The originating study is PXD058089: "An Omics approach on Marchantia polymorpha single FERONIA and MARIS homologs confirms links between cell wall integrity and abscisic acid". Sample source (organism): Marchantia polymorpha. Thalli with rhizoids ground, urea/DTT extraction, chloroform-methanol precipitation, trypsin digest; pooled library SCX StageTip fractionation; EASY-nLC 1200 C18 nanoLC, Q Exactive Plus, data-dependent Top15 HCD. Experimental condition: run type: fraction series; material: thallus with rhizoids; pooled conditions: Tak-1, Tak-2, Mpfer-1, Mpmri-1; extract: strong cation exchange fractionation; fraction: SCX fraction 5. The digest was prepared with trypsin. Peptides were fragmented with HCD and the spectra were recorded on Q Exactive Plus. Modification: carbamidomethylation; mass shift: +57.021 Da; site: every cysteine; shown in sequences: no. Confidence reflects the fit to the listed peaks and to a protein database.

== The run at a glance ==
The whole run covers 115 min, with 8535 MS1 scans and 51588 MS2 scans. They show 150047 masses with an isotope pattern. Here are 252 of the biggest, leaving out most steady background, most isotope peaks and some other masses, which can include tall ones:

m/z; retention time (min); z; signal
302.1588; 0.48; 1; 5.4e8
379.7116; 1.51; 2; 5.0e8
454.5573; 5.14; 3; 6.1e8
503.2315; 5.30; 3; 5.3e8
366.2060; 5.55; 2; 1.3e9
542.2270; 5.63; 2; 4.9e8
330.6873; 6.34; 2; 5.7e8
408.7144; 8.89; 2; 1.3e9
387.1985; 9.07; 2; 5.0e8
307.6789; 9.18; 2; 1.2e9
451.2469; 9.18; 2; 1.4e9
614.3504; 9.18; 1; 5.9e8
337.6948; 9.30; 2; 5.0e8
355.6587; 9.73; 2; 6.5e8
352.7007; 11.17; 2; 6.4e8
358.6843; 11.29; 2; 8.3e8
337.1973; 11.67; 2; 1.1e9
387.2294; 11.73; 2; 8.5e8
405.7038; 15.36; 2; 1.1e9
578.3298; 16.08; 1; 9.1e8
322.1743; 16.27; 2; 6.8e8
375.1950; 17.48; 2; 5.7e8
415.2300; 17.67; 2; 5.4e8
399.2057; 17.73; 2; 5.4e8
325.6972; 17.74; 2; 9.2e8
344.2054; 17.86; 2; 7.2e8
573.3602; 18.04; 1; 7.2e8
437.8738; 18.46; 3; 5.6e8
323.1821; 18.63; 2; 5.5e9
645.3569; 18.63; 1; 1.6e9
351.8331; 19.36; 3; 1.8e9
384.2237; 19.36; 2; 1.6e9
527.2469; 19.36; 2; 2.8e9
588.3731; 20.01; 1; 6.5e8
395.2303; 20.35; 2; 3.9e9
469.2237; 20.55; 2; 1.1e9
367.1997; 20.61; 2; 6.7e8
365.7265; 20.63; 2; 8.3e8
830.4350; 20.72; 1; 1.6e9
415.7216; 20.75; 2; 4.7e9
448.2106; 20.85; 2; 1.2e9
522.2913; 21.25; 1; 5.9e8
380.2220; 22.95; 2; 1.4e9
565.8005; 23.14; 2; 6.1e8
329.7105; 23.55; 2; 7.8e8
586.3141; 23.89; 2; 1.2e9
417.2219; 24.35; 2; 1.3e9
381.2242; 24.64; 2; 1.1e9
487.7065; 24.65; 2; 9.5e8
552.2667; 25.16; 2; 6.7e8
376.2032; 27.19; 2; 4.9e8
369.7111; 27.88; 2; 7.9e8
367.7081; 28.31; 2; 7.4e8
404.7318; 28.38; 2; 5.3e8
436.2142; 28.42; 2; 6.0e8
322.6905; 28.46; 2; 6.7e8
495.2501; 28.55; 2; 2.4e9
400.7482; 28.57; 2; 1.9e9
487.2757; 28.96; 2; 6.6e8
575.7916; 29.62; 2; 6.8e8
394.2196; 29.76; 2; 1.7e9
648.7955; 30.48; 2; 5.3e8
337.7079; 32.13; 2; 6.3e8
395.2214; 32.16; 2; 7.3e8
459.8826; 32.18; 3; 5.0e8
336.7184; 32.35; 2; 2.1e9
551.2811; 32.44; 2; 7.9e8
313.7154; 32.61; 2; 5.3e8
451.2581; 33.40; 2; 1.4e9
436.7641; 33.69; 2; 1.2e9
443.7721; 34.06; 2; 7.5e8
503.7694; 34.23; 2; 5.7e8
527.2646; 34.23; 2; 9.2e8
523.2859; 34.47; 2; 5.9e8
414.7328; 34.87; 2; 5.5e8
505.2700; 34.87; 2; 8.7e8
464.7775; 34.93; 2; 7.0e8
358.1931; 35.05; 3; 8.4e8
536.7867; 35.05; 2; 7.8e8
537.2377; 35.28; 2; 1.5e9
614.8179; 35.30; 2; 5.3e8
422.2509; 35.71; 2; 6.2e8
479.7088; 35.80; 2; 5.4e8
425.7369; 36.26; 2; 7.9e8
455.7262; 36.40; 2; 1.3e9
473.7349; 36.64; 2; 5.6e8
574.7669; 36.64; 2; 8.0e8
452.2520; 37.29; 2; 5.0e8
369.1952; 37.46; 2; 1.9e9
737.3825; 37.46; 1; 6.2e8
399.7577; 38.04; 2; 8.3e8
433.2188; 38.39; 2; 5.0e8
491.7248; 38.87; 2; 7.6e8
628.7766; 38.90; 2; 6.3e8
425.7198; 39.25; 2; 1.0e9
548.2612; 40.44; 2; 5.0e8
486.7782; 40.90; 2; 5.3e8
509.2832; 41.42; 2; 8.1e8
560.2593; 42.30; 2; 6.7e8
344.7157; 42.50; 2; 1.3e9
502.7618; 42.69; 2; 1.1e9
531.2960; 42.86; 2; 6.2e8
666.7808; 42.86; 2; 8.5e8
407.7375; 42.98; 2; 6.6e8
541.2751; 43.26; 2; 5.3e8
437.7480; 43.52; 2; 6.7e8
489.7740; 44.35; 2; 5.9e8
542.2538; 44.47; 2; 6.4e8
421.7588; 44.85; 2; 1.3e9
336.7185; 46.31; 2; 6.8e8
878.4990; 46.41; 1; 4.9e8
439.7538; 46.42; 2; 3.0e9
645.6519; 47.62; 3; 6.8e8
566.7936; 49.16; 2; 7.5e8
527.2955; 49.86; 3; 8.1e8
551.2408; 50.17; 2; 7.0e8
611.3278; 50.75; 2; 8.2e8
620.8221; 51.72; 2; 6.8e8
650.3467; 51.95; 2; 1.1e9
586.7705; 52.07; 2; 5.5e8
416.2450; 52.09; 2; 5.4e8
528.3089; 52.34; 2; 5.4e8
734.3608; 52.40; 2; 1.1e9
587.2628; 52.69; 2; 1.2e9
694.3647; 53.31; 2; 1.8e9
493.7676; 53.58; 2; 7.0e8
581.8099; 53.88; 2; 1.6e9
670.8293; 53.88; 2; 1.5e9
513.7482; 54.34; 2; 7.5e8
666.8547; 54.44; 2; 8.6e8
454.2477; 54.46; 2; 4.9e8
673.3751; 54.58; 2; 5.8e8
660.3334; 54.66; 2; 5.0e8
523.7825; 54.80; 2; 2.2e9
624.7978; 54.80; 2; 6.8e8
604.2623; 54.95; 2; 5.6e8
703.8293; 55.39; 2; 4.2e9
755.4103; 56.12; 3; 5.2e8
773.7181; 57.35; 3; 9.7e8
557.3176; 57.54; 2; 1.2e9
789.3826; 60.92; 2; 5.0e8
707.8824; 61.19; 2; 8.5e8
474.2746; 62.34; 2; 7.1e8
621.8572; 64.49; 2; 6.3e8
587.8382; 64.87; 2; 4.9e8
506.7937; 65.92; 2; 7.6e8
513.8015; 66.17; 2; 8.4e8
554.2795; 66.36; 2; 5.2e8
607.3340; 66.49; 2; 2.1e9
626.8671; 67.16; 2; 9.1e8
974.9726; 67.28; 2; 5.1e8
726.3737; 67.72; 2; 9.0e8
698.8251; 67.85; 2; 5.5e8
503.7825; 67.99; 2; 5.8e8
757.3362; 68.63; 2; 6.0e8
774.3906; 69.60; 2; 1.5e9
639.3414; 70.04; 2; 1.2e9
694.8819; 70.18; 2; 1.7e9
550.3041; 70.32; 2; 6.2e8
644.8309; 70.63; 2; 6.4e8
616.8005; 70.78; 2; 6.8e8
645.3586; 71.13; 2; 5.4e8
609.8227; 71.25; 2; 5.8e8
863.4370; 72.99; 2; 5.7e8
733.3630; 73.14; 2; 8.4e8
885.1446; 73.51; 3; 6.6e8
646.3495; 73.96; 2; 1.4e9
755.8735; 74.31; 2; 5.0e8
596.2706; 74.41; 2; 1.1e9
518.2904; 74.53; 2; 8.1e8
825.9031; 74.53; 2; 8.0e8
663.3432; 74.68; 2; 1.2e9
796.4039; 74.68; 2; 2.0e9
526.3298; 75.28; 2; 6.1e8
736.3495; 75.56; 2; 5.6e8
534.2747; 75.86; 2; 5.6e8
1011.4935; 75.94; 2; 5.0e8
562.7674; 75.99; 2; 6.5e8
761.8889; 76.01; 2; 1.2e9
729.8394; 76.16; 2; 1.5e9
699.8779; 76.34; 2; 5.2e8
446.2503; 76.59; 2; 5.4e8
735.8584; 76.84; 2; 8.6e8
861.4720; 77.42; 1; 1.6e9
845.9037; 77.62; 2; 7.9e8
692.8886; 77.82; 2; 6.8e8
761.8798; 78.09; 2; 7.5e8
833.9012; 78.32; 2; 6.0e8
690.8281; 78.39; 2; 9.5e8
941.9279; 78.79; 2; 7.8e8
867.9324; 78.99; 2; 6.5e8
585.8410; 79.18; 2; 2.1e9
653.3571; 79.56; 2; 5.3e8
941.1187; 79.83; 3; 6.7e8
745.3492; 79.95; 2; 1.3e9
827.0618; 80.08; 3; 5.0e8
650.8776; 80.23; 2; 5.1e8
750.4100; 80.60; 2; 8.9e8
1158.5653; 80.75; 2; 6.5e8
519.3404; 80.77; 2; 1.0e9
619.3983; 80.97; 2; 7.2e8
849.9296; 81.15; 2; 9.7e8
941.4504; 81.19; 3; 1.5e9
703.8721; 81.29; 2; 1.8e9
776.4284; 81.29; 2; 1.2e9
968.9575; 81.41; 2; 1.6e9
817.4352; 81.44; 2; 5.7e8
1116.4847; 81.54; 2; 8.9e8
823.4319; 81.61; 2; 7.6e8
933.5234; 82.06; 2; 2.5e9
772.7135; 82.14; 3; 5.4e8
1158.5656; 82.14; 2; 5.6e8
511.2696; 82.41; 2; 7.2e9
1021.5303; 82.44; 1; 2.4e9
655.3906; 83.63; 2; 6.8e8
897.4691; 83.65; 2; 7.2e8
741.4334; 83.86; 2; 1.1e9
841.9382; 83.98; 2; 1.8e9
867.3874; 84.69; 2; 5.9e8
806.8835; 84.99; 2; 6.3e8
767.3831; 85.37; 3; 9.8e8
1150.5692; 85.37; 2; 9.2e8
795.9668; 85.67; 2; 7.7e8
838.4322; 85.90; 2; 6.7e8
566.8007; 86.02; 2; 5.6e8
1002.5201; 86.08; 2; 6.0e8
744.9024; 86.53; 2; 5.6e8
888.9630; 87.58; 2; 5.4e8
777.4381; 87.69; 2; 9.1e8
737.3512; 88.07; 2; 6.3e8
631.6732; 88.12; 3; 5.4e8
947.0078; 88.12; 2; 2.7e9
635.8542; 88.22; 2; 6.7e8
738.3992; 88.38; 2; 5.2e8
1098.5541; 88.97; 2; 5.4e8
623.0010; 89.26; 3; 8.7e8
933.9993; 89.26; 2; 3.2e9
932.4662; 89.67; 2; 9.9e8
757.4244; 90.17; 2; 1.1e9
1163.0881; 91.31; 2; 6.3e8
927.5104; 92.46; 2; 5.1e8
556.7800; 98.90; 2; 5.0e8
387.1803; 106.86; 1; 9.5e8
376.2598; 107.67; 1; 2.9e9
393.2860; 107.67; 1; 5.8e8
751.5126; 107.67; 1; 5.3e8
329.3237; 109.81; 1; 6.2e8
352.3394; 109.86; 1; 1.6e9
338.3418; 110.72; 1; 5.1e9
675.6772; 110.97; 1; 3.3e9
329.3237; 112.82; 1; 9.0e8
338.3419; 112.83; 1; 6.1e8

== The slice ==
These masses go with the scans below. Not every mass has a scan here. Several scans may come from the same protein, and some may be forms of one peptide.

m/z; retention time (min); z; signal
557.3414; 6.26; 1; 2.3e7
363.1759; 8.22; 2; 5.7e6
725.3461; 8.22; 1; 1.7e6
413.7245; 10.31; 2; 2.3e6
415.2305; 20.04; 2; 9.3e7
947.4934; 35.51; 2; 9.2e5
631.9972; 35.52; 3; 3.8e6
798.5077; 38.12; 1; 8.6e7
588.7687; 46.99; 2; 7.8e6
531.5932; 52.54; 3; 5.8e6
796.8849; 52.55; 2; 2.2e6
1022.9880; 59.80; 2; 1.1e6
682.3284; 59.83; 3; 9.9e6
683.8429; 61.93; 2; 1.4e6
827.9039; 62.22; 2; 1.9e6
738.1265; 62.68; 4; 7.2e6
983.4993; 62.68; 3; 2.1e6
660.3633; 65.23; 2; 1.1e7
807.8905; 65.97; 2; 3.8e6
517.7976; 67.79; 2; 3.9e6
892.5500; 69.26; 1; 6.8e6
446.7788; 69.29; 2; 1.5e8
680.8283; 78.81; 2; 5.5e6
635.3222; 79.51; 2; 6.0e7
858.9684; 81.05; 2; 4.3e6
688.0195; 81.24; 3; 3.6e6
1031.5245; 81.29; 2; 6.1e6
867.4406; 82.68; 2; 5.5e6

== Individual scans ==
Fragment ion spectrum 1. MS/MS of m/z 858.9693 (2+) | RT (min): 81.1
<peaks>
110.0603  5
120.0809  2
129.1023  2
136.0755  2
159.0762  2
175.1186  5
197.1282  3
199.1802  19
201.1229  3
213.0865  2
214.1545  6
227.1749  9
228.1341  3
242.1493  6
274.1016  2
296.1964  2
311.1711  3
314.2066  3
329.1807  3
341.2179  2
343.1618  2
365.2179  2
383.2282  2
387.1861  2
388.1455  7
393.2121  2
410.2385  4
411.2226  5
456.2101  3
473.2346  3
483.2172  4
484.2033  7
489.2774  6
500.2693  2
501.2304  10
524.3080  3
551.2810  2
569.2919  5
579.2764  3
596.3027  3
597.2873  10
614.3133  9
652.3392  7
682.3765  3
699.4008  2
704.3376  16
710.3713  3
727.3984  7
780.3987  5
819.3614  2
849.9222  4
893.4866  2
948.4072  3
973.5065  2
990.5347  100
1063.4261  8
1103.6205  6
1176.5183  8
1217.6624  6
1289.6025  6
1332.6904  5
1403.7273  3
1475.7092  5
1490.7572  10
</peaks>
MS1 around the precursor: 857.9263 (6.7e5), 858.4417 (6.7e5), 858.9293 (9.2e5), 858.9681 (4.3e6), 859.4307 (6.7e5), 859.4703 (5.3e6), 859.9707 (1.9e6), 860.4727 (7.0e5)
Labelled peaks: 175.12: y1 | 489.28: y5 | 652.34: y6 | 780.40: y7 | 893.49: y8 | 990.53: y9 | 1103.62: y10 | 1217.66: y11 | 1332.69: y12 | 1403.73: y13 | 1490.76: y14 | 227.17: b2 | 314.21: b3 | 500.27: b5 | 614.31: b6 | 727.40: b7 | 973.51: y9-NH3 | 296.20: b3-H2O | 596.30: b6-H2O | 597.29: b6-NH3 | 710.37: b7-NH3 | 199.18: a2 | 699.40: a7 | 159.08: int SA | 201.12: int IS | 214.15: int IQ-CO | 228.13: int NI | 242.15: int IQ | 274.10: int SAD | 343.16: int DNI | 387.19: int ISAD | 388.15: int SADN | 136.08: Y immonium
Call: LISADNIPIQYGGLSR
Confidence in the match: 0.99
Also possible: nothing close

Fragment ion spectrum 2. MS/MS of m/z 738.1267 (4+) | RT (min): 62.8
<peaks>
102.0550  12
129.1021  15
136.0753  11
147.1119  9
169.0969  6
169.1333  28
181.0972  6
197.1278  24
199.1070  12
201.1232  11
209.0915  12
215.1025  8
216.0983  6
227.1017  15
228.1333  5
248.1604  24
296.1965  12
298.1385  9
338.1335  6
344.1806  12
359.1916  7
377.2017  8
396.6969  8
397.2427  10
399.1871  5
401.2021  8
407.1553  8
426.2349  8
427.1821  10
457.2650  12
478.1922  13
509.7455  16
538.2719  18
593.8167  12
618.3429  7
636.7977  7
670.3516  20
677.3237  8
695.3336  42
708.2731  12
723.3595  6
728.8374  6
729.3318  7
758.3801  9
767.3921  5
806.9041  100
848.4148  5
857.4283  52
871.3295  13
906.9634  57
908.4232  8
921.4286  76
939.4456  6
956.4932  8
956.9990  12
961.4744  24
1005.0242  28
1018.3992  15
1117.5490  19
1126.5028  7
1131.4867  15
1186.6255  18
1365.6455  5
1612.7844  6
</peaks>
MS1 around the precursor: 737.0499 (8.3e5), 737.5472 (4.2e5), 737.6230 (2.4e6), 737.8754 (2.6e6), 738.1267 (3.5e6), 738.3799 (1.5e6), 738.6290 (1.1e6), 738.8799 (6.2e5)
Labelled peaks: 147.11: y1 | 248.16: y2 | 377.20: y3 | 618.34: y6 | 961.47: y9 | 1186.63: y11 | 593.82: y11 2+ | 758.38: y14 2+ | 1612.78: y15 | 806.90: y15 2+ | 538.27: y15 3+ | 857.43: y16 2+ | 906.96: y17 2+ | 956.49: y18 2+ | 1005.02: y19 2+ | 670.35: y19 3+ | 227.10: b2 | 939.45: b9 | 129.10: y1-H2O | 359.19: y3-H2O | 848.41: y16-H2O 2+ | 209.09: b2-H2O | 338.13: b3-H2O | 695.33: b7-H2O | 396.70: b8-H2O 2+ | 921.43: b9-H2O | 509.75: b10-H2O 2+ | 1117.55: b11-H2O | 102.06: a1 | 199.11: a2 | 169.10: int AP | 169.13: int PV-CO | 197.13: int PV | 201.12: int VT | 296.20: int PVV | 298.14: int APE | 397.24: int PVVT | 399.19: int TPAE | 401.20: int AVET | 426.23: int KAPE | 427.18: int PAEE | 957.00: y18 2+ isotope
Call: EPESAKAPEPVVTPAEEPKDEVAAVETK as its M+2 isotope
Confidence in the match: 0.90
Also possible: nothing close

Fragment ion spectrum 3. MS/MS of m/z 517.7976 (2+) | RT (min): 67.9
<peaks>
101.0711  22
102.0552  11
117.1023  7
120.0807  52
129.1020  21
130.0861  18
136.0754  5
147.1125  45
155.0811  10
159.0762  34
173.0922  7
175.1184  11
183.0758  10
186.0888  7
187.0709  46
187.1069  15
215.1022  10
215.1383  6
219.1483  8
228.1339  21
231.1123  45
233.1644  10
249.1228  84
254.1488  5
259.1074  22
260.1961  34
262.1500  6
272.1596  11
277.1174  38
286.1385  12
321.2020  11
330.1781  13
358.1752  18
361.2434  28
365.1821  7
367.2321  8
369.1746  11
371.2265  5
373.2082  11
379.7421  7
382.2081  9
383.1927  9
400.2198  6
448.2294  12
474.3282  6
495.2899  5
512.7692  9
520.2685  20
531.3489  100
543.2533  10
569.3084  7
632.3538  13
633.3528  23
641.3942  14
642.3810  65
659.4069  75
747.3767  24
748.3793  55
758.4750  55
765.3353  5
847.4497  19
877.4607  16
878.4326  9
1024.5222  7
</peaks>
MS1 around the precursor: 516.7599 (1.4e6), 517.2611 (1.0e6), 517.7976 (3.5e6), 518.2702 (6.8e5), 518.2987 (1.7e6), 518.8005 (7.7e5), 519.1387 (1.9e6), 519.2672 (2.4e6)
Labelled peaks: 147.11: y1 | 260.20: y2 | 361.24: y3 | 474.33: y4 | 531.35: y5 | 659.41: y6 | 758.48: y7 | 379.74: y7 2+ | 277.12: b2 | 129.10: y1-H2O | 130.09: y1-NH3 | 641.39: y6-H2O | 642.38: y6-NH3 | 321.20: y6-H2O 2+ | 371.23: y7-NH3 2+ | 259.11: b2-H2O | 358.18: b3-H2O | 543.25: b5-H2O | 102.06: a1 | 249.12: a2 | 186.09: int QG | 215.14: int LT | 228.13: int VQ | 254.15: int GLT-H2O | 272.16: int GLT | 400.22: int QGLT | 101.07: Q immonium | 120.08: F immonium
Call: EFVQGLTIK
Confidence in the match: 0.99
Also possible: nothing close
Likely interfering peptide: DAVDLAWSR, 2+, precursor 516.76. Ions: 175.12: y1 | 187.07: b2 | 262.15: y2 | 286.14: b3 | 448.23: y3 | 632.35: y5 | 747.38: y6

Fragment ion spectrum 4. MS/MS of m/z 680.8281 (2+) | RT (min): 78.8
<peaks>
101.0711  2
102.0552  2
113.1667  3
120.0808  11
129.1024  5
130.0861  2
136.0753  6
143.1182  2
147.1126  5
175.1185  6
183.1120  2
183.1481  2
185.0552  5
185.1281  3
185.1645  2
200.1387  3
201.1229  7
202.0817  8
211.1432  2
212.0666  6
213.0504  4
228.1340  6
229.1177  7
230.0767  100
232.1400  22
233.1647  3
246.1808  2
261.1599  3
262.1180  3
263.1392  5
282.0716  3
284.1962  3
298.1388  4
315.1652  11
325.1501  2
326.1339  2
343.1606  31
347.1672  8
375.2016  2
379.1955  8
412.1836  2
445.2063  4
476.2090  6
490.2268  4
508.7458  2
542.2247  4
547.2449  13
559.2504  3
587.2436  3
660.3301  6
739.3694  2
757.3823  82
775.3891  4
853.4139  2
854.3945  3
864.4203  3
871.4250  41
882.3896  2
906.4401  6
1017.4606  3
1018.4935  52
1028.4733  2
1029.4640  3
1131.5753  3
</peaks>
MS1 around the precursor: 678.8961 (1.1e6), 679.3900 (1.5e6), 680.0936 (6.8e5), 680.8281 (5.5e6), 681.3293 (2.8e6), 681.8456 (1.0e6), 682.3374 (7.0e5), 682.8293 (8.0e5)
Labelled peaks: 175.12: y1 | 232.14: y2 | 347.17: y3 | 476.21: y4 | 547.24: y5 | 660.33: y6 | 757.38: y7 | 379.20: y7 2+ | 871.43: y8 | 1018.49: y9 | 1131.58: y10 | 230.08: b2 | 343.16: b3 | 490.23: b4 | 739.37: y7-H2O | 853.41: y8-H2O | 854.39: y8-NH3 | 212.07: b2-H2O | 213.05: b2-NH3 | 325.15: b3-H2O | 326.13: b3-NH3 | 587.24: b5-NH3 | 202.08: a2 | 315.17: a3 | 183.15: int PL-CO | 185.13: int LA | 200.14: int NI-CO | 211.14: int PL | 228.13: int NI | 233.16: int IF-CO | 261.16: int IF | 262.12: int FN | 375.20: int NIF | 102.06: E immonium | 120.08: F immonium
Call: DNIFNPLAEDGR
Confidence in the match: 0.99
Also possible: nothing close

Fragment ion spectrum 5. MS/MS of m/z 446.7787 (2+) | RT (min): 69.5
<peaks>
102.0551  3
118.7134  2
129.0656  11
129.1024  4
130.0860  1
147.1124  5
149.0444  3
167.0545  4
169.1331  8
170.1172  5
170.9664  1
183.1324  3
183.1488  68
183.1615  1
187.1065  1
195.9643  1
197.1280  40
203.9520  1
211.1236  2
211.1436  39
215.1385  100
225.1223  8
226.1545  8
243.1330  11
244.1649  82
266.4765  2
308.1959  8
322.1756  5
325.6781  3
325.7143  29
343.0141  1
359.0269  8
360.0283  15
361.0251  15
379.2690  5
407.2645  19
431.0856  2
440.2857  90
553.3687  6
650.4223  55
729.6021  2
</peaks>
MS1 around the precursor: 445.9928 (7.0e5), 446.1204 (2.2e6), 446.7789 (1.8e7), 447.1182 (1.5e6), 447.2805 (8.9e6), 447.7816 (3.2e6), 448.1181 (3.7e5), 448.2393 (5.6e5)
Labelled peaks: 147.11: y1 | 244.16: y2 | 440.29: y4 | 553.37: y5 | 650.42: y6 | 325.71: y6 2+ | 243.13: b2 | 129.10: y1-H2O | 130.09: y1-NH3 | 226.15: y2-H2O | 225.12: b2-H2O | 322.18: b3-H2O | 102.06: a1 | 215.14: a2 | 169.13: int PV-CO | 183.15: int IP-CO | 197.13: int PV | 211.14: int IP | 308.20: int PIP | 407.26: int PIPV
Call: EIPIPVPK
Confidence in the match: 0.98
Also possible: nothing close

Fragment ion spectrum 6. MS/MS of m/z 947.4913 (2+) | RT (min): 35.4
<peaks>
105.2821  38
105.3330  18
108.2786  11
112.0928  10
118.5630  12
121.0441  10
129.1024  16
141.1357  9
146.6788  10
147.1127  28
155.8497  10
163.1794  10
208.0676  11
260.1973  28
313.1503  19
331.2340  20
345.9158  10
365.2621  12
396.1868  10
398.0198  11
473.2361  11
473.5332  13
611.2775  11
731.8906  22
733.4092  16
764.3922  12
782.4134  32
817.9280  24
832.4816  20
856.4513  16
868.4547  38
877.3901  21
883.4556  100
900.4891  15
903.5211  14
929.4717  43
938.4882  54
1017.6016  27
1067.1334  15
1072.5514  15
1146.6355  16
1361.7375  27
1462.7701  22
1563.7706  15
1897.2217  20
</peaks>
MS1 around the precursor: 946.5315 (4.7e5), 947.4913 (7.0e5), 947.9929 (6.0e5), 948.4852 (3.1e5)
Labelled peaks: 147.11: y1 | 260.20: y2 | 331.23: y3 | 733.41: y7 | 832.48: y8 | 1017.60: y10 | 1146.64: y11 | 1361.74: y13 | 1462.77: y14 | 731.89: y14 2+ | 782.41: y15 2+ | 817.93: y16 2+ | 868.45: y17 2+ | 877.39: b9 | 129.10: y1-H2O | 313.15: b4-H2O | 938.49: precursor-H2O 2+
Call: ASTATTSQEGKVETTAALK
Confidence in the match: 0.99
Also possible: nothing close

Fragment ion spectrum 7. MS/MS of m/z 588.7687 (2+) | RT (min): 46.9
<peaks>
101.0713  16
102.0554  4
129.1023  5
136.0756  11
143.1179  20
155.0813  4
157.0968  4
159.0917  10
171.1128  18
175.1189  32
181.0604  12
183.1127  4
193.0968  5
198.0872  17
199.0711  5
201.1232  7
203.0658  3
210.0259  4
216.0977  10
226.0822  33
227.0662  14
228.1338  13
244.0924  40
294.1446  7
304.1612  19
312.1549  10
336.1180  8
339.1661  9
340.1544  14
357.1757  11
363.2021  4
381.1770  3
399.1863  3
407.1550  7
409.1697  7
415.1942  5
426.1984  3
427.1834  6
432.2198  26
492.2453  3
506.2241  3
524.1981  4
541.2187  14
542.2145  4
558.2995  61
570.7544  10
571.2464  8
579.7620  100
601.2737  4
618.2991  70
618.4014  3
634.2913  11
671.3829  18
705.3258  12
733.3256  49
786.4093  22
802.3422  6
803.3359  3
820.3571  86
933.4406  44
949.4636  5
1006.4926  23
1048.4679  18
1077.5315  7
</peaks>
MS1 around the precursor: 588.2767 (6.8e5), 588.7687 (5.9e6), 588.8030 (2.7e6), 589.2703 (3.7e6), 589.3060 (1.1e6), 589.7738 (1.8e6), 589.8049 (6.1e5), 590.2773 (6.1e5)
Labelled peaks: 175.12: y1 | 304.16: y2 | 432.22: y3 | 618.30: y4 | 733.33: y5 | 820.36: y6 | 933.44: y7 | 1048.47: y8 | 244.09: b2 | 357.18: b3 | 415.19: y3-NH3 | 601.27: y4-NH3 | 802.34: y6-H2O | 803.34: y6-NH3 | 226.08: b2-H2O | 227.07: b2-NH3 | 339.17: b3-H2O | 426.20: b4-H2O | 427.18: b4-NH3 | 101.07: a1 | 216.10: a2 | 579.76: precursor-H2O 2+ | 183.11: int LS-H2O | 201.12: int LS | 203.07: int SD | 102.06: E immonium | 159.09: W immonium
Call: QDLSDWQER
Confidence in the match: 0.99
Also possible: nothing close

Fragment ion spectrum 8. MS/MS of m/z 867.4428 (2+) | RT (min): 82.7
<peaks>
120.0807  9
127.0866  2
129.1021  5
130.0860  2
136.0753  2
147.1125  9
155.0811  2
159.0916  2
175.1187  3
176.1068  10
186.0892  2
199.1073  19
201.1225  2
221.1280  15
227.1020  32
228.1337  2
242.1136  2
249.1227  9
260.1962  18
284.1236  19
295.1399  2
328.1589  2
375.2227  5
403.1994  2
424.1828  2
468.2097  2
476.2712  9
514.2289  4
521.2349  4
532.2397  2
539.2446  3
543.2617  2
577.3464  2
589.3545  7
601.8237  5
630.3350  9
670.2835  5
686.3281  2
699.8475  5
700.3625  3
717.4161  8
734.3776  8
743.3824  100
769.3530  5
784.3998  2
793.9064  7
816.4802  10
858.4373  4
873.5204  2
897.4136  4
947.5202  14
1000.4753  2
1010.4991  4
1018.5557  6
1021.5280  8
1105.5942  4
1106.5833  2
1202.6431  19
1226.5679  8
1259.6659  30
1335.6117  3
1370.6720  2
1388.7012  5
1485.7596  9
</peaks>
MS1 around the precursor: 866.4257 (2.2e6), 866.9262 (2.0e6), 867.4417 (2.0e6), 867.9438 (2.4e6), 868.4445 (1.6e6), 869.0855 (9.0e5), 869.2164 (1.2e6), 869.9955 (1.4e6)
Labelled peaks: 147.11: y1 | 260.20: y2 | 375.22: y3 | 476.27: y4 | 589.35: y5 | 717.42: y6 | 816.48: y7 | 947.52: y8 | 1018.56: y9 | 1105.59: y10 | 1202.64: y11 | 601.82: y11 2+ | 1259.67: y12 | 630.34: y12 2+ | 1388.70: y13 | 1485.76: y14 | 743.38: y14 2+ | 793.91: y15 2+ | 249.12: b2 | 532.24: b5 | 129.10: y1-H2O | 130.09: y1-NH3 | 734.38: y14-H2O 2+ | 514.23: b5-H2O | 769.35: b8-H2O | 221.13: a2 | 858.44: precursor-H2O 2+ | 127.09: int GP-CO | 155.08: int GP | 199.11: int TP | 227.10: int PE | 228.13: int VQ | 242.11: int GPS | 284.12: int PEG | 468.21: int PEGPS | 539.24: int PEGPSA | 120.08: F immonium
Call: FTPEGPSAMVQITDLK
Confidence in the match: 0.99
Also possible: nothing close

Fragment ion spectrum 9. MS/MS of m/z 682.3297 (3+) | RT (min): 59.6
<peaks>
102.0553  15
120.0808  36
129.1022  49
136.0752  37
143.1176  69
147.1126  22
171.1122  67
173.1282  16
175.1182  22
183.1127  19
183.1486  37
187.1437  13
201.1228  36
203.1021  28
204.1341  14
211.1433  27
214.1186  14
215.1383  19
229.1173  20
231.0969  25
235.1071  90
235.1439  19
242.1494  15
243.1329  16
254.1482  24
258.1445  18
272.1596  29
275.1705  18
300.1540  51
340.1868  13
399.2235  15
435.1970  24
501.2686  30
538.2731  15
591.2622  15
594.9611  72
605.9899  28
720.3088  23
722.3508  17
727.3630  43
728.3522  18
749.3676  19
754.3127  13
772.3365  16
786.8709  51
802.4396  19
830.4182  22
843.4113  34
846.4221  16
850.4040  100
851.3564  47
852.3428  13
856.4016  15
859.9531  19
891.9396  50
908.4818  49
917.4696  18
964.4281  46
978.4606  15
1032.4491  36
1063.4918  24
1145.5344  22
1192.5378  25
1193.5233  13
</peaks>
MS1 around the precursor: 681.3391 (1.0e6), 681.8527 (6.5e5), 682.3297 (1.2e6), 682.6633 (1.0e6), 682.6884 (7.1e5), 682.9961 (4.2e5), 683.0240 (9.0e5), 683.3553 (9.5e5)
Labelled peaks: 147.11: y1 | 275.17: y2 | 501.27: y4 | 727.36: y6 | 856.40: y7 | 722.35: y13 2+ | 786.87: y14 2+ | 843.41: y15 2+ | 891.94: y16 2+ | 594.96: y16 3+ | 129.10: y1-H2O | 258.14: y2-NH3 | 235.11: a2 | 340.19: int PLE | 102.06: E immonium | 120.08: F immonium
Call: DFPLESTEAAKEPEPEQK
Confidence in the match: 0.99
Also possible: nothing close

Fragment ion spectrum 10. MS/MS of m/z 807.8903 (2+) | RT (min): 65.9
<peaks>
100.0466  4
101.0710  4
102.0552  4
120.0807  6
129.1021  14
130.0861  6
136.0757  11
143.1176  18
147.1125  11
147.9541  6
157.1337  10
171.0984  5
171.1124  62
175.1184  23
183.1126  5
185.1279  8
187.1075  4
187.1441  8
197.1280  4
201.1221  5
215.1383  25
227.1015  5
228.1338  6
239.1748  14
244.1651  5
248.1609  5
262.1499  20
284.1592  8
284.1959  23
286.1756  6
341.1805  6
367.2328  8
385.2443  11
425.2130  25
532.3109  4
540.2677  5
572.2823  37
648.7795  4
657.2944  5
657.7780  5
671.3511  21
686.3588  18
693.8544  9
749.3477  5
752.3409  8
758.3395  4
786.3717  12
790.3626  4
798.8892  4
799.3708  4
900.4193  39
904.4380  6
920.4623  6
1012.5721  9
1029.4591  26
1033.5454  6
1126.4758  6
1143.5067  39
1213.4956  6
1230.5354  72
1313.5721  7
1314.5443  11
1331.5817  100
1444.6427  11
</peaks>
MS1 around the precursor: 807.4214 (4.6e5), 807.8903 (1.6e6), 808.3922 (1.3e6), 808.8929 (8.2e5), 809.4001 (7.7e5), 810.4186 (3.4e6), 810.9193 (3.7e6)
Labelled peaks: 175.12: y1 | 262.15: y2 | 425.21: y3 | 572.28: y4 | 671.35: y5 | 786.37: y6 | 900.42: y7 | 1029.46: y8 | 1143.51: y9 | 1230.54: y10 | 1331.58: y11 | 171.11: b2 | 284.20: b3 | 385.24: b4 | 1126.48: y9-NH3 | 1313.57: y11-H2O | 1314.54: y11-NH3 | 657.29: y11-H2O 2+ | 657.78: y11-NH3 2+ | 749.35: y13-H2O 2+ | 367.23: b4-H2O | 143.12: a2 | 798.89: precursor-H2O 2+ | 799.37: precursor-NH3 2+ | 157.13: int AI-CO | 185.13: int AI | 187.14: int IT-CO | 197.13: int IT-H2O | 215.14: int IT | 286.18: int AIT | 102.06: E immonium | 120.08: F immonium | 136.08: Y immonium
Call: VAITSNENDVFYSR
Confidence in the match: 0.99
Also possible: nothing close

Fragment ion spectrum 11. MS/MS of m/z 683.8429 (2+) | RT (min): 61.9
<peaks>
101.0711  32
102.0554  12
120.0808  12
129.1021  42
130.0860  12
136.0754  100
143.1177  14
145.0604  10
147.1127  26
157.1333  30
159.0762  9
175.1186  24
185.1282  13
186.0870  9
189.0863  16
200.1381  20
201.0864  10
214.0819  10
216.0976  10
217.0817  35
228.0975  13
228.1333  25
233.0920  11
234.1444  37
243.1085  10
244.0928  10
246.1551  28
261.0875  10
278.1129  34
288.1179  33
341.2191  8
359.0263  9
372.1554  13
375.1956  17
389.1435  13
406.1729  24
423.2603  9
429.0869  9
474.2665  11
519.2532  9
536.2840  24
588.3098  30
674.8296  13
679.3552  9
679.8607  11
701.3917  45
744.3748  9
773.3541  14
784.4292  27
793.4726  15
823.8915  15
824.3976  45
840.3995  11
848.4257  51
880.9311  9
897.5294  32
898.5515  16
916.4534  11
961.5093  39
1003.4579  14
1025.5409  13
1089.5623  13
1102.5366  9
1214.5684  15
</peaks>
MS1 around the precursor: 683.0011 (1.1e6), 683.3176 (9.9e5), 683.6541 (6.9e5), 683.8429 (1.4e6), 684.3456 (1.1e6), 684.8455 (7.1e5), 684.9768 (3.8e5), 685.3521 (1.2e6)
Labelled peaks: 175.12: y1 | 246.16: y2 | 375.20: y3 | 474.27: y4 | 588.31: y5 | 701.39: y6 | 848.43: y7 | 961.51: y8 | 1089.56: y9 | 278.11: b2 | 406.17: b3 | 519.25: b4 | 784.43: y7-CH4SO | 536.28: y9-H2O 2+ | 261.09: b2-NH3 | 389.14: b3-NH3 | 674.83: precursor-H2O 2+ | 101.07: Q immonium | 102.06: E immonium | 136.08: Y immonium
Call: YNQLM(+15.99)LNVEAR
Confidence in the match: 0.99
Also possible: nothing close

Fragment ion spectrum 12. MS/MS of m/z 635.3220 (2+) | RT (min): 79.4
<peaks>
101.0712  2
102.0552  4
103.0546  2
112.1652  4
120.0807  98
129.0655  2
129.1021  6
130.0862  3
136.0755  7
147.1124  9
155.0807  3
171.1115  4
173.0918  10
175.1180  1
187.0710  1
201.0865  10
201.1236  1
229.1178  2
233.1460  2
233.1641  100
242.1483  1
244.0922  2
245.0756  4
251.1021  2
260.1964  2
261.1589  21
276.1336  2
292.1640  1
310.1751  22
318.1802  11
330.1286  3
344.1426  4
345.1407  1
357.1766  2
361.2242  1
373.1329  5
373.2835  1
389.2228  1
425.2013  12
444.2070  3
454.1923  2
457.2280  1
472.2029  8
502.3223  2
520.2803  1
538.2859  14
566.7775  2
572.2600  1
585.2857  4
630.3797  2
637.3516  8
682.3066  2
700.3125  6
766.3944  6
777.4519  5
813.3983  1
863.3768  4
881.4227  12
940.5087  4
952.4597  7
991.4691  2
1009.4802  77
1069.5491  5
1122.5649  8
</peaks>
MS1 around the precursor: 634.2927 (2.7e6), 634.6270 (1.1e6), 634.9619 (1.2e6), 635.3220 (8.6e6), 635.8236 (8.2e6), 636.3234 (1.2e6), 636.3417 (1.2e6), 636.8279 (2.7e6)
Labelled peaks: 147.11: y1 | 310.18: y2 | 425.20: y3 | 538.29: y4 | 637.35: y5 | 766.39: y6 | 881.42: y7 | 952.46: y8 | 1009.48: y9 | 1122.56: y10 | 261.16: b2 | 318.18: b3 | 129.10: y1-H2O | 130.09: y1-NH3 | 292.16: y2-H2O | 520.28: y4-H2O | 991.47: y9-H2O | 233.16: a2 | 101.07: int GA-CO | 129.07: int GA | 171.11: int LG | 187.07: int AD | 201.12: int EV-CO | 229.12: int EV | 242.15: int LGA | 244.09: int GAD | 245.08: int DE | 344.14: int DEV | 357.18: int LGAD | 373.13: int GADE | 457.23: int DEVL | 102.06: E immonium | 120.08: F immonium | 136.08: Y immonium
Call: FLGADEVLDYK
Confidence in the match: 0.99
Also possible: nothing close

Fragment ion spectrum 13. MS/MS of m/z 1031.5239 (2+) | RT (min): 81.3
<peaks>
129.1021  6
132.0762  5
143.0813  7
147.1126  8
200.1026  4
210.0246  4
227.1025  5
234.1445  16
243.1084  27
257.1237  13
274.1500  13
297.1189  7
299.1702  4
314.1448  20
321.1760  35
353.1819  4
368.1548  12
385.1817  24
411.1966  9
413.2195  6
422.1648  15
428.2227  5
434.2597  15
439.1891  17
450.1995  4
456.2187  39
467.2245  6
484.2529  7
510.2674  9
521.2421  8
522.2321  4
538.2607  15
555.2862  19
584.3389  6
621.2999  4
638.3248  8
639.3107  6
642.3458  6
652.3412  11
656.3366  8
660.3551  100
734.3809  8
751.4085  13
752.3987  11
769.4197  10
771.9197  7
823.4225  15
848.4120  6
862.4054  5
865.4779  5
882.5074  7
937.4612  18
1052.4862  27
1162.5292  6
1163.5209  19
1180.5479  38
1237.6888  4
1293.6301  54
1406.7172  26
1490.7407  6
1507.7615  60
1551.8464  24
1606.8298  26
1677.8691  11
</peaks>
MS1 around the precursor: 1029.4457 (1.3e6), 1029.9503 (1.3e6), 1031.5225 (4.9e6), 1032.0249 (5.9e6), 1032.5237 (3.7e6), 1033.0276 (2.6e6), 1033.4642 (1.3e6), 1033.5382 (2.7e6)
Labelled peaks: 147.11: y1 | 234.14: y2 | 321.18: y3 | 434.26: y4 | 660.36: y6 | 823.42: y7 | 937.46: y8 | 1052.49: y9 | 1180.55: y10 | 1293.63: y11 | 1406.72: y12 | 1507.76: y13 | 1606.83: y14 | 1677.87: y15 | 143.08: b2 | 257.12: b3 | 385.18: b4 | 456.22: b5 | 555.29: b6 | 656.34: b7 | 769.42: b8 | 882.51: b9 | 129.10: y1-H2O | 642.35: y6-H2O | 1162.53: y10-H2O | 1163.52: y10-NH3 | 1490.74: y13-NH3 | 368.15: b4-NH3 | 439.19: b5-NH3 | 538.26: b6-NH3 | 638.32: b7-H2O | 639.31: b7-NH3 | 751.41: b8-H2O | 752.40: b8-NH3 | 865.48: b9-NH3 | 428.22: a5 | 200.10: int QA | 227.10: int PE | 243.11: int NQ | 299.17: int QAV | 314.14: int ANQ
Call: AANQAVTLLQDNYPELSSK
Confidence in the match: 0.99
Also possible: nothing close

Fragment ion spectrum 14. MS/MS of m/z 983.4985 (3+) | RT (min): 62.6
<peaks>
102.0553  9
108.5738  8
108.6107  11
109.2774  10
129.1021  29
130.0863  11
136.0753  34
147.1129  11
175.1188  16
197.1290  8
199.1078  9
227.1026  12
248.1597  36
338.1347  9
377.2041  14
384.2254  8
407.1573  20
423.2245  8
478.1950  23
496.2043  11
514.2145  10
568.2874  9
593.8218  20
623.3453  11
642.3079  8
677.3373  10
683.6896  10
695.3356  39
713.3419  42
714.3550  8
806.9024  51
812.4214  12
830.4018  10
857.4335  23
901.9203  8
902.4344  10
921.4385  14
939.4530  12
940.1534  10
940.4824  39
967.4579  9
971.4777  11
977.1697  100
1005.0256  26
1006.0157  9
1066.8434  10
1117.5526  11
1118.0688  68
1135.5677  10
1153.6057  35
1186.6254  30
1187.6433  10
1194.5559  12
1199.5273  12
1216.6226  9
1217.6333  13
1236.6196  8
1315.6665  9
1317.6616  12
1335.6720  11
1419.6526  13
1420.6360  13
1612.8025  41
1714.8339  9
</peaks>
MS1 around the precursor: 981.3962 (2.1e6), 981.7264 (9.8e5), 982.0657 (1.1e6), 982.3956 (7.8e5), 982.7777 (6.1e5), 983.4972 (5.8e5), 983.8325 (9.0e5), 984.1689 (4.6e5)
Labelled peaks: 147.11: y1 | 248.16: y2 | 377.20: y3 | 1186.63: y11 | 593.82: y11 2+ | 1315.67: y12 | 1612.80: y15 | 806.90: y15 2+ | 857.43: y16 2+ | 1005.03: y19 2+ | 1118.07: y21 2+ | 1153.61: y22 2+ | 1217.63: y23 2+ | 940.15: y27 3+ | 227.10: b2 | 514.21: b5 | 642.31: b6 | 713.34: b7 | 939.45: b9 | 1135.57: b11 | 568.29: b11 2+ | 1335.67: b13 | 1236.62: b24 2+ | 129.10: y1-H2O | 130.09: y1-NH3 | 714.36: y13-NH3 2+ | 338.13: b3-H2O | 496.20: b5-H2O | 695.34: b7-H2O | 921.44: b9-H2O | 1117.55: b11-H2O | 1216.62: b12-H2O | 1317.66: b13-H2O | 102.06: a1 | 199.11: a2 | 977.17: precursor-H2O 3+ | 197.13: int PV | 423.22: int PEPV | 940.48: y27 3+ isotope
Call: EPESAKAPEPVVTPAEEPKDEVAAVETK as its M+1 isotope
Confidence in the match: 0.99
Also possible: nothing close

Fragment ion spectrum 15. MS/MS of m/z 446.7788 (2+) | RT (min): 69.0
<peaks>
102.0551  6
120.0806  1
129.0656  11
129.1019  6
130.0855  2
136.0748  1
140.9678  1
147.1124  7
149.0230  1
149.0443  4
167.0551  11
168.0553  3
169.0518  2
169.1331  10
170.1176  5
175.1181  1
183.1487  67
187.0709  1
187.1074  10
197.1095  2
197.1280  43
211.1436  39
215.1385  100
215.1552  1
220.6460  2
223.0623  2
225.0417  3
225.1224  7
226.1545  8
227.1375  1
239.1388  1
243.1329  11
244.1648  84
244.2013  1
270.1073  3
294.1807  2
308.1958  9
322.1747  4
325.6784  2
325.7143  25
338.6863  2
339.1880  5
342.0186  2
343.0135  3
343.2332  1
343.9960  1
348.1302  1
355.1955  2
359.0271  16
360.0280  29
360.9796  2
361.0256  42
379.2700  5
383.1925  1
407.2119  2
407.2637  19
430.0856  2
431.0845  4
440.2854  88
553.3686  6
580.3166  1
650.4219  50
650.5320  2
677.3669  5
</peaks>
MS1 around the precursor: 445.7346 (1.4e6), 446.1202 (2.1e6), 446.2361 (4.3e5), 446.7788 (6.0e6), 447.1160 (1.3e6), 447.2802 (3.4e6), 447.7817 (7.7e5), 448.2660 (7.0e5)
Same precursor as scan 5. Recurring here: that scan's b2, y1, y2, y4, y5, y6 and y6 2+.
Labelled peaks: 147.11: y1 | 244.16: y2 | 343.23: y3 | 440.29: y4 | 220.65: y4 2+ | 553.37: y5 | 650.42: y6 | 325.71: y6 2+ | 243.13: b2 | 129.10: y1-H2O | 130.09: y1-NH3 | 226.15: y2-H2O | 227.14: y2-NH3 | 225.12: b2-H2O | 322.17: b3-H2O | 102.06: a1 | 215.14: a2 | 169.13: int PV-CO | 183.15: int IP-CO | 197.13: int PV | 211.14: int IP | 294.18: int PVP | 308.20: int PIP | 407.26: int PIPV
Call: EIPIPVPK
Confidence in the match: 0.99
Also possible: nothing close

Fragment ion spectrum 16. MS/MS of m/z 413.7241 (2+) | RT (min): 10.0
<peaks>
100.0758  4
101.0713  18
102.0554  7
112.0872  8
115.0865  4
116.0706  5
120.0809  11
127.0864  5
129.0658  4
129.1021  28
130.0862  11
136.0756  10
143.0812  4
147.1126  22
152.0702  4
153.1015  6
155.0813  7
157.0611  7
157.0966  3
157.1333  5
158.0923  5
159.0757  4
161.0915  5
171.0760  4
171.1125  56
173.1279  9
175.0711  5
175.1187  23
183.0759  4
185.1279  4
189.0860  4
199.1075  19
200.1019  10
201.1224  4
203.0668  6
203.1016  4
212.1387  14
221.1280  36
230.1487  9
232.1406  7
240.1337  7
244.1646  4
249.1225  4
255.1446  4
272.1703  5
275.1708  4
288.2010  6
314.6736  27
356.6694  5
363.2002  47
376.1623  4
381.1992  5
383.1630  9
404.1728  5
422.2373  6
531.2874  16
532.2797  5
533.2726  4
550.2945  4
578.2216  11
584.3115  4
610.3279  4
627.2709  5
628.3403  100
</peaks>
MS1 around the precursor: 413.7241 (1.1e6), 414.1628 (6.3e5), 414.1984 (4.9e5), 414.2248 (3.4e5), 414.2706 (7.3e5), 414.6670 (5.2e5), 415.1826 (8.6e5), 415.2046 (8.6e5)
Labelled peaks: 175.12: y1 | 272.17: y2 | 531.29: y5 | 628.34: y6 | 314.67: y6 2+ | 363.20: y7 2+ | 199.11: b2 | 158.09: y1-NH3 | 255.14: y2-NH3 | 610.33: y6-H2O | 171.11: a2 | 159.08: int SA | 112.09: R-NH3 immonium
Call: TPPSATPR
Confidence in the match: 0.85
Also possible: nothing close

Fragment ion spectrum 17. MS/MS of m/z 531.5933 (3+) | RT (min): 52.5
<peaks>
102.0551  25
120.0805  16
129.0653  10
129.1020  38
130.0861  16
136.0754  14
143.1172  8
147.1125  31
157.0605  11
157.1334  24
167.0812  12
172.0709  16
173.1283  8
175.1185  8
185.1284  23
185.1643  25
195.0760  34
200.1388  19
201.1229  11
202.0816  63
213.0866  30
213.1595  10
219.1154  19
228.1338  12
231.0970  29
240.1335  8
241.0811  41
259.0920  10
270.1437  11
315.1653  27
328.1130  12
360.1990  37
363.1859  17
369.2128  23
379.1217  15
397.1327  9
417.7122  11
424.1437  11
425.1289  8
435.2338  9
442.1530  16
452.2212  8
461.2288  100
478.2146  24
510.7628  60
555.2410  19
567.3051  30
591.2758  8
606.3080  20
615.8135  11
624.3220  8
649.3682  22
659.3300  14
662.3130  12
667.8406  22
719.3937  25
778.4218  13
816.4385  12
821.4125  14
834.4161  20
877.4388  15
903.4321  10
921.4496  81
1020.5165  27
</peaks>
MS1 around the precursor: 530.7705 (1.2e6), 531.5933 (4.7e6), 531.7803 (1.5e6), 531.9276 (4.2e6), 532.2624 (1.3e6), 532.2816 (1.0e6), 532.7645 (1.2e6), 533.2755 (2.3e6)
Labelled peaks: 147.11: y1 | 363.19: y3 | 478.21: y4 | 606.31: y5 | 719.39: y6 | 360.20: y6 2+ | 834.42: y7 | 417.71: y7 2+ | 921.45: y8 | 461.23: y8 2+ | 1020.52: y9 | 510.76: y9 2+ | 567.31: y10 2+ | 624.32: y11 2+ | 667.84: y12 2+ | 259.09: b2 | 129.10: y1-H2O | 130.09: y1-NH3 | 903.43: y8-H2O | 452.22: y8-H2O 2+ | 615.81: y11-NH3 2+ | 659.33: y12-NH3 2+ | 241.08: b2-H2O | 328.11: b3-H2O | 442.15: b4-H2O | 555.24: b5-H2O | 102.06: a1 | 231.10: a2 | 185.16: int LV-CO | 200.14: int NL-CO | 202.08: int SN | 213.16: int LV | 228.13: int NL | 315.17: int SNL
Call: EESNLVSDLKDSEK
Confidence in the match: 0.99
Also possible: nothing close

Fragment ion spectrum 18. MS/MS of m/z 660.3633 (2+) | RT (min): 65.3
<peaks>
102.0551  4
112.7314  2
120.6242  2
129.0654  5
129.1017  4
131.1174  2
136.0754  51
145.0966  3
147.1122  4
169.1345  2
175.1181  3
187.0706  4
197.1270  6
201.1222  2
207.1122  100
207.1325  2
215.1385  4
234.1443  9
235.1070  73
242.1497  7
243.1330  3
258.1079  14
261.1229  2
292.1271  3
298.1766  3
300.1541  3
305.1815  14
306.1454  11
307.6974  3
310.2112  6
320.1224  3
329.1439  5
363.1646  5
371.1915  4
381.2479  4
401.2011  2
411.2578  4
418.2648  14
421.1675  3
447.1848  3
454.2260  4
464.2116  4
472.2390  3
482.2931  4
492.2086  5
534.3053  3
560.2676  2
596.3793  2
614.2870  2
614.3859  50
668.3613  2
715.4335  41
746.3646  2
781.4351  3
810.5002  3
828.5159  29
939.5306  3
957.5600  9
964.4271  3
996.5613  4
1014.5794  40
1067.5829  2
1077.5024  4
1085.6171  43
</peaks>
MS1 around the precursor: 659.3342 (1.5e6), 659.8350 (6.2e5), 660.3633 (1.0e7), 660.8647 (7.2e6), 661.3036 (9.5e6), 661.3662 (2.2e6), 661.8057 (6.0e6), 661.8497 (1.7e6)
Labelled peaks: 147.11: y1 | 234.14: y2 | 305.18: y3 | 418.26: y4 | 614.39: y6 | 307.70: y6 2+ | 715.43: y7 | 828.52: y8 | 957.56: y9 | 1014.58: y10 | 1085.62: y11 | 235.11: b2 | 306.15: b3 | 363.16: b4 | 492.21: b5 | 129.10: y1-H2O | 596.38: y6-H2O | 810.50: y8-H2O | 996.56: y10-H2O | 534.31: y11-H2O 2+ | 207.11: a2 | 464.21: a5 | 129.07: int AG | 169.13: int PV-CO | 187.07: int GE | 197.13: int PV | 215.14: int LT | 243.13: int EL | 258.11: int AGE | 292.13: int YAG | 298.18: int TPV | 300.15: int GEL | 310.21: int PVI | 371.19: int AGEL | 381.25: int PVIA | 401.20: int GELT | 411.26: int LTPV | 421.17: int YAGE | 102.06: E immonium | 136.08: Y immonium
Call: AYAGELTPVIASK
Confidence in the match: 0.99
Also possible: nothing close

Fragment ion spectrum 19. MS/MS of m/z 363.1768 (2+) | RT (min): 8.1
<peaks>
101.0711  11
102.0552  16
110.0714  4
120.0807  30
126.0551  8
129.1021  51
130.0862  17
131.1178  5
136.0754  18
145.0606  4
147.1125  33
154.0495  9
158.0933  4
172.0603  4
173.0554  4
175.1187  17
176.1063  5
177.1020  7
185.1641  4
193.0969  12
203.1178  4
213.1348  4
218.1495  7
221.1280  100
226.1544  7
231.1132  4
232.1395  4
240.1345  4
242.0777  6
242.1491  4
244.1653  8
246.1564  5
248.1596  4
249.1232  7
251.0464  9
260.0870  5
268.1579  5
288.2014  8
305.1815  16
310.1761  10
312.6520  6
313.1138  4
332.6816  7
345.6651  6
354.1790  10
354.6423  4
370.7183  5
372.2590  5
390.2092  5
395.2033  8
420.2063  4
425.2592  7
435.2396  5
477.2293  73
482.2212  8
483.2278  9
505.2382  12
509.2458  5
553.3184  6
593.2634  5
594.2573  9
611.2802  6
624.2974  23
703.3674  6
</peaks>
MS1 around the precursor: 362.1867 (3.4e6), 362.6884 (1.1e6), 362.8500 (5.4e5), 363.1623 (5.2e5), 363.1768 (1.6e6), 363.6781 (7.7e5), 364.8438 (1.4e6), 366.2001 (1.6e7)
Labelled peaks: 147.11: y1 | 218.15: y2 | 305.18: y3 | 420.21: y4 | 477.23: y5 | 624.30: y6 | 312.65: y6 2+ | 249.12: b2 | 129.10: y1-H2O | 130.09: y1-NH3 | 231.11: b2-H2O | 221.13: a2 | 145.06: int GD-CO | 173.06: int GD | 242.08: int GDS-H2O | 260.09: int GDS | 120.08: F immonium
Call: TFGDSAK
Confidence in the match: 0.99
Also possible: nothing close

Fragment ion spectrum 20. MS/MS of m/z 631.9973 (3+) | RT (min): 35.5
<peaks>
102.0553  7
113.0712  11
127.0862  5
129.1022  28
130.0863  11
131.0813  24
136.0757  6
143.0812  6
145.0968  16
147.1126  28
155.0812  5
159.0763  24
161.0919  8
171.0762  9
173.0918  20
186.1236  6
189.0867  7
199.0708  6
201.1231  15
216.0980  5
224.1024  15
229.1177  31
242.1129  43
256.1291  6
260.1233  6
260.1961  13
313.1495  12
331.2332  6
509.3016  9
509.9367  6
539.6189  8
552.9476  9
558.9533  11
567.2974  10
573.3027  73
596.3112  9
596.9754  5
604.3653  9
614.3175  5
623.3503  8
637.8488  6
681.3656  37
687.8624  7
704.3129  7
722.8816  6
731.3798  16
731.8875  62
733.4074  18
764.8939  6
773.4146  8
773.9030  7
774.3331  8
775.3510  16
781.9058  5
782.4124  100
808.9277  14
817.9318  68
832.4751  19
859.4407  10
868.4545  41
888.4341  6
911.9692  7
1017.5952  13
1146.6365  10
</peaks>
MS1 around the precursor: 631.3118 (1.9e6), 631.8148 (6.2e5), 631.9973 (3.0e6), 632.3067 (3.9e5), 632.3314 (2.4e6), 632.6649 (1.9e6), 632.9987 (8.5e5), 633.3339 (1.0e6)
The same neutral mass as scan 6, at another charge and at about the same time. Recurring here: that scan's y7, y8, y10, y11, y14 2+, y15 2+, y16 2+ and y17 2+.
Labelled peaks: 147.11: y1 | 260.20: y2 | 331.23: y3 | 604.37: y6 | 733.41: y7 | 832.48: y8 | 1017.60: y10 | 509.30: y10 2+ | 1146.64: y11 | 637.85: y12 2+ | 681.37: y13 2+ | 731.89: y14 2+ | 782.41: y15 2+ | 817.93: y16 2+ | 868.45: y17 2+ | 911.97: y18 2+ | 159.08: b2 | 260.12: b3 | 129.10: y1-H2O | 130.09: y1-NH3 | 722.88: y14-H2O 2+ | 773.41: y15-H2O 2+ | 773.90: y15-NH3 2+ | 808.93: y16-H2O 2+ | 242.11: b3-H2O | 313.15: b4-H2O | 131.08: a2 | 143.08: int AA | 145.10: int TA-CO | 155.08: int TA-H2O | 161.09: int ST-CO | 171.08: int ST-H2O | 173.09: int TA | 186.12: int GK | 189.09: int ST | 201.12: int VE-CO | 216.10: int SQ | 229.12: int VE | 102.06: E immonium
Call: ASTATTSQEGKVETTAALK
Confidence in the match: 0.99
Also possible: nothing close

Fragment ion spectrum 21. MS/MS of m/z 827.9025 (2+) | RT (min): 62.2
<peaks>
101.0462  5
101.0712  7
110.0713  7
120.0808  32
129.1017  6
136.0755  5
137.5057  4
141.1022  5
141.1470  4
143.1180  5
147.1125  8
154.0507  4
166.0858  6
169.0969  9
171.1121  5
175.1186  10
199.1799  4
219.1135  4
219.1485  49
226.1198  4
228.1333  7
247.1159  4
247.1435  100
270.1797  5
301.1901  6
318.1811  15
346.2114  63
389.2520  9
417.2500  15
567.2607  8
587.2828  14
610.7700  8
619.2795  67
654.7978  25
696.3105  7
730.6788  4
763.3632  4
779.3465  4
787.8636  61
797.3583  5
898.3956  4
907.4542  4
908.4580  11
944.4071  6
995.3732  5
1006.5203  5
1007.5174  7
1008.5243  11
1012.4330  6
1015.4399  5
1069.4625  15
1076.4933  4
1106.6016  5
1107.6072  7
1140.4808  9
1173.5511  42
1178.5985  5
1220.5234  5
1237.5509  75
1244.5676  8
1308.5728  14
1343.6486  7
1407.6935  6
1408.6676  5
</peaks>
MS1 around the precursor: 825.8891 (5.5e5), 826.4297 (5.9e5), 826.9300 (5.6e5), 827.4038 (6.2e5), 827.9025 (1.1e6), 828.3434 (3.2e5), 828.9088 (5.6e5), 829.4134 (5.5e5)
Labelled peaks: 147.11: y1 | 567.26: y4 | 797.36: y6 | 898.40: y7 | 1012.43: y8 | 1069.46: y9 | 1237.55: y11 | 619.28: y11 2+ | 654.80: y12 2+ | 247.14: b2 | 346.21: b3 | 417.25: b4 | 129.10: y1-H2O | 779.35: y6-H2O | 1173.55: y11-CH4SO | 1220.52: y11-NH3 | 587.28: y11-CH4SO 2+ | 610.77: y11-NH3 2+ | 219.15: a2 | 389.25: a4 | 141.10: int AP-CO | 143.12: int VA-CO | 169.10: int AP | 171.11: int VA | 226.12: int PAG | 270.18: int VVA | 120.08: F immonium
Call: FVVAPAGNTTECLM(+15.99)K as its M+1 isotope
Confidence in the match: 0.99
Also possible: nothing close

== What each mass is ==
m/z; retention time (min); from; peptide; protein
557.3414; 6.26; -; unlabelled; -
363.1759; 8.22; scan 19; TFGDSAK; CRAL-TRIO domain-containing protein (A0A176WGG7)
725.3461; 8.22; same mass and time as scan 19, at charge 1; TFGDSAK; CRAL-TRIO domain-containing protein (A0A176WGG7)
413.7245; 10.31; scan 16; TPPSATPR; Uncharacterized protein (A0A176W1X5)
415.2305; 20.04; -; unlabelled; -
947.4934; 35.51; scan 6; ASTATTSQEGKVETTAALK; BSD domain-containing protein (A0A176VM29)
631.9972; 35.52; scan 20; ASTATTSQEGKVETTAALK; BSD domain-containing protein (A0A176VM29)
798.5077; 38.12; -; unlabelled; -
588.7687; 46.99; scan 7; QDLSDWQER; BSD domain-containing protein (A0A176VM29)
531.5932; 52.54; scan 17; EESNLVSDLKDSEK; CRAL-TRIO domain-containing protein (A0A176WGG7)
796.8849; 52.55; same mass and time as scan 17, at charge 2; EESNLVSDLKDSEK; CRAL-TRIO domain-containing protein (A0A176WGG7)
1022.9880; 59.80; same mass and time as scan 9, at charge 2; DFPLESTEAAKEPEPEQK; BSD domain-containing protein (A0A176VM29)
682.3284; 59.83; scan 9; DFPLESTEAAKEPEPEQK; BSD domain-containing protein (A0A176VM29)
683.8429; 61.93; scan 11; YNQLM(+15.99)LNVEAR; Enoyl reductase (ER) domain-containing protein (A0AAF6AS94)
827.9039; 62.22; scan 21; FVVAPAGNTTECLM(+15.99)K as its M+1 isotope; CRAL-TRIO domain-containing protein (A0A176WGG7)
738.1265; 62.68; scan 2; EPESAKAPEPVVTPAEEPKDEVAAVETK as its M+2 isotope; CRAL-TRIO domain-containing protein (A0A176WGG7)
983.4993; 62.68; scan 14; EPESAKAPEPVVTPAEEPKDEVAAVETK as its M+1 isotope; CRAL-TRIO domain-containing protein (A0A176WGG7)
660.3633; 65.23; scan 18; AYAGELTPVIASK; BSD domain-containing protein (A0A176VM29)
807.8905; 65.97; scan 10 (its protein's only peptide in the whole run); VAITSNENDVFYSR; BFN domain-containing protein (A0A176WIE1) (rests on one peptide)
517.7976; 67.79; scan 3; EFVQGLTIK; BSD domain-containing protein (A0A176VM29)
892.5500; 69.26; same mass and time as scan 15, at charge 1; EIPIPVPK; Enoyl reductase (ER) domain-containing protein (A0AAF6AS94)
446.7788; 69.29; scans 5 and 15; EIPIPVPK; Enoyl reductase (ER) domain-containing protein (A0AAF6AS94)
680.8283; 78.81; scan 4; DNIFNPLAEDGR; Uncharacterized protein (A0A176W1X5)
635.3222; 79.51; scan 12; FLGADEVLDYK; Enoyl reductase (ER) domain-containing protein (A0AAF6AS94)
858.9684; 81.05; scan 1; LISADNIPIQYGGLSR; CRAL-TRIO domain-containing protein (A0A176WGG7)
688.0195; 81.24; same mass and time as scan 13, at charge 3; AANQAVTLLQDNYPELSSK; CRAL-TRIO domain-containing protein (A0A176WGG7)
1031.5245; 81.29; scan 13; AANQAVTLLQDNYPELSSK; CRAL-TRIO domain-containing protein (A0A176WGG7)
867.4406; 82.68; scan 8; FTPEGPSAMVQITDLK; CRAL-TRIO domain-containing protein (A0A176WGG7)

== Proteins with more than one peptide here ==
- Scans 1, 2, 8, 13, 14, 17, 19 and 21: 7 peptides of CRAL-TRIO domain-containing protein (AXG93_725s1210, A0A176WGG7). These scans cover residues 107-120, 151-178, 485-491, 512-527, 540-558 and 587-617 of its 742 residues.
- Scans 3, 6, 7, 9, 18 and 20: 5 peptides of BSD domain-containing protein (AXG93_4170s1080, A0A176VM29). These scans cover residues 57-69, 100-108, 112-129, 136-144 and 226-244 of its 339 residues.
- Scans 4 and 16: 2 peptides of Uncharacterized protein (AXG93_1440s1200, A0A176W1X5). These scans cover residues 249-260 and 617-624 of its 681 residues.
- Scans 5, 11, 12 and 15: 3 peptides of Enoyl reductase (ER) domain-containing protein (Mp_1g20380, A0AAF6AS94). These scans cover residues 24-31, 194-204 and 270-280 of its 330 residues.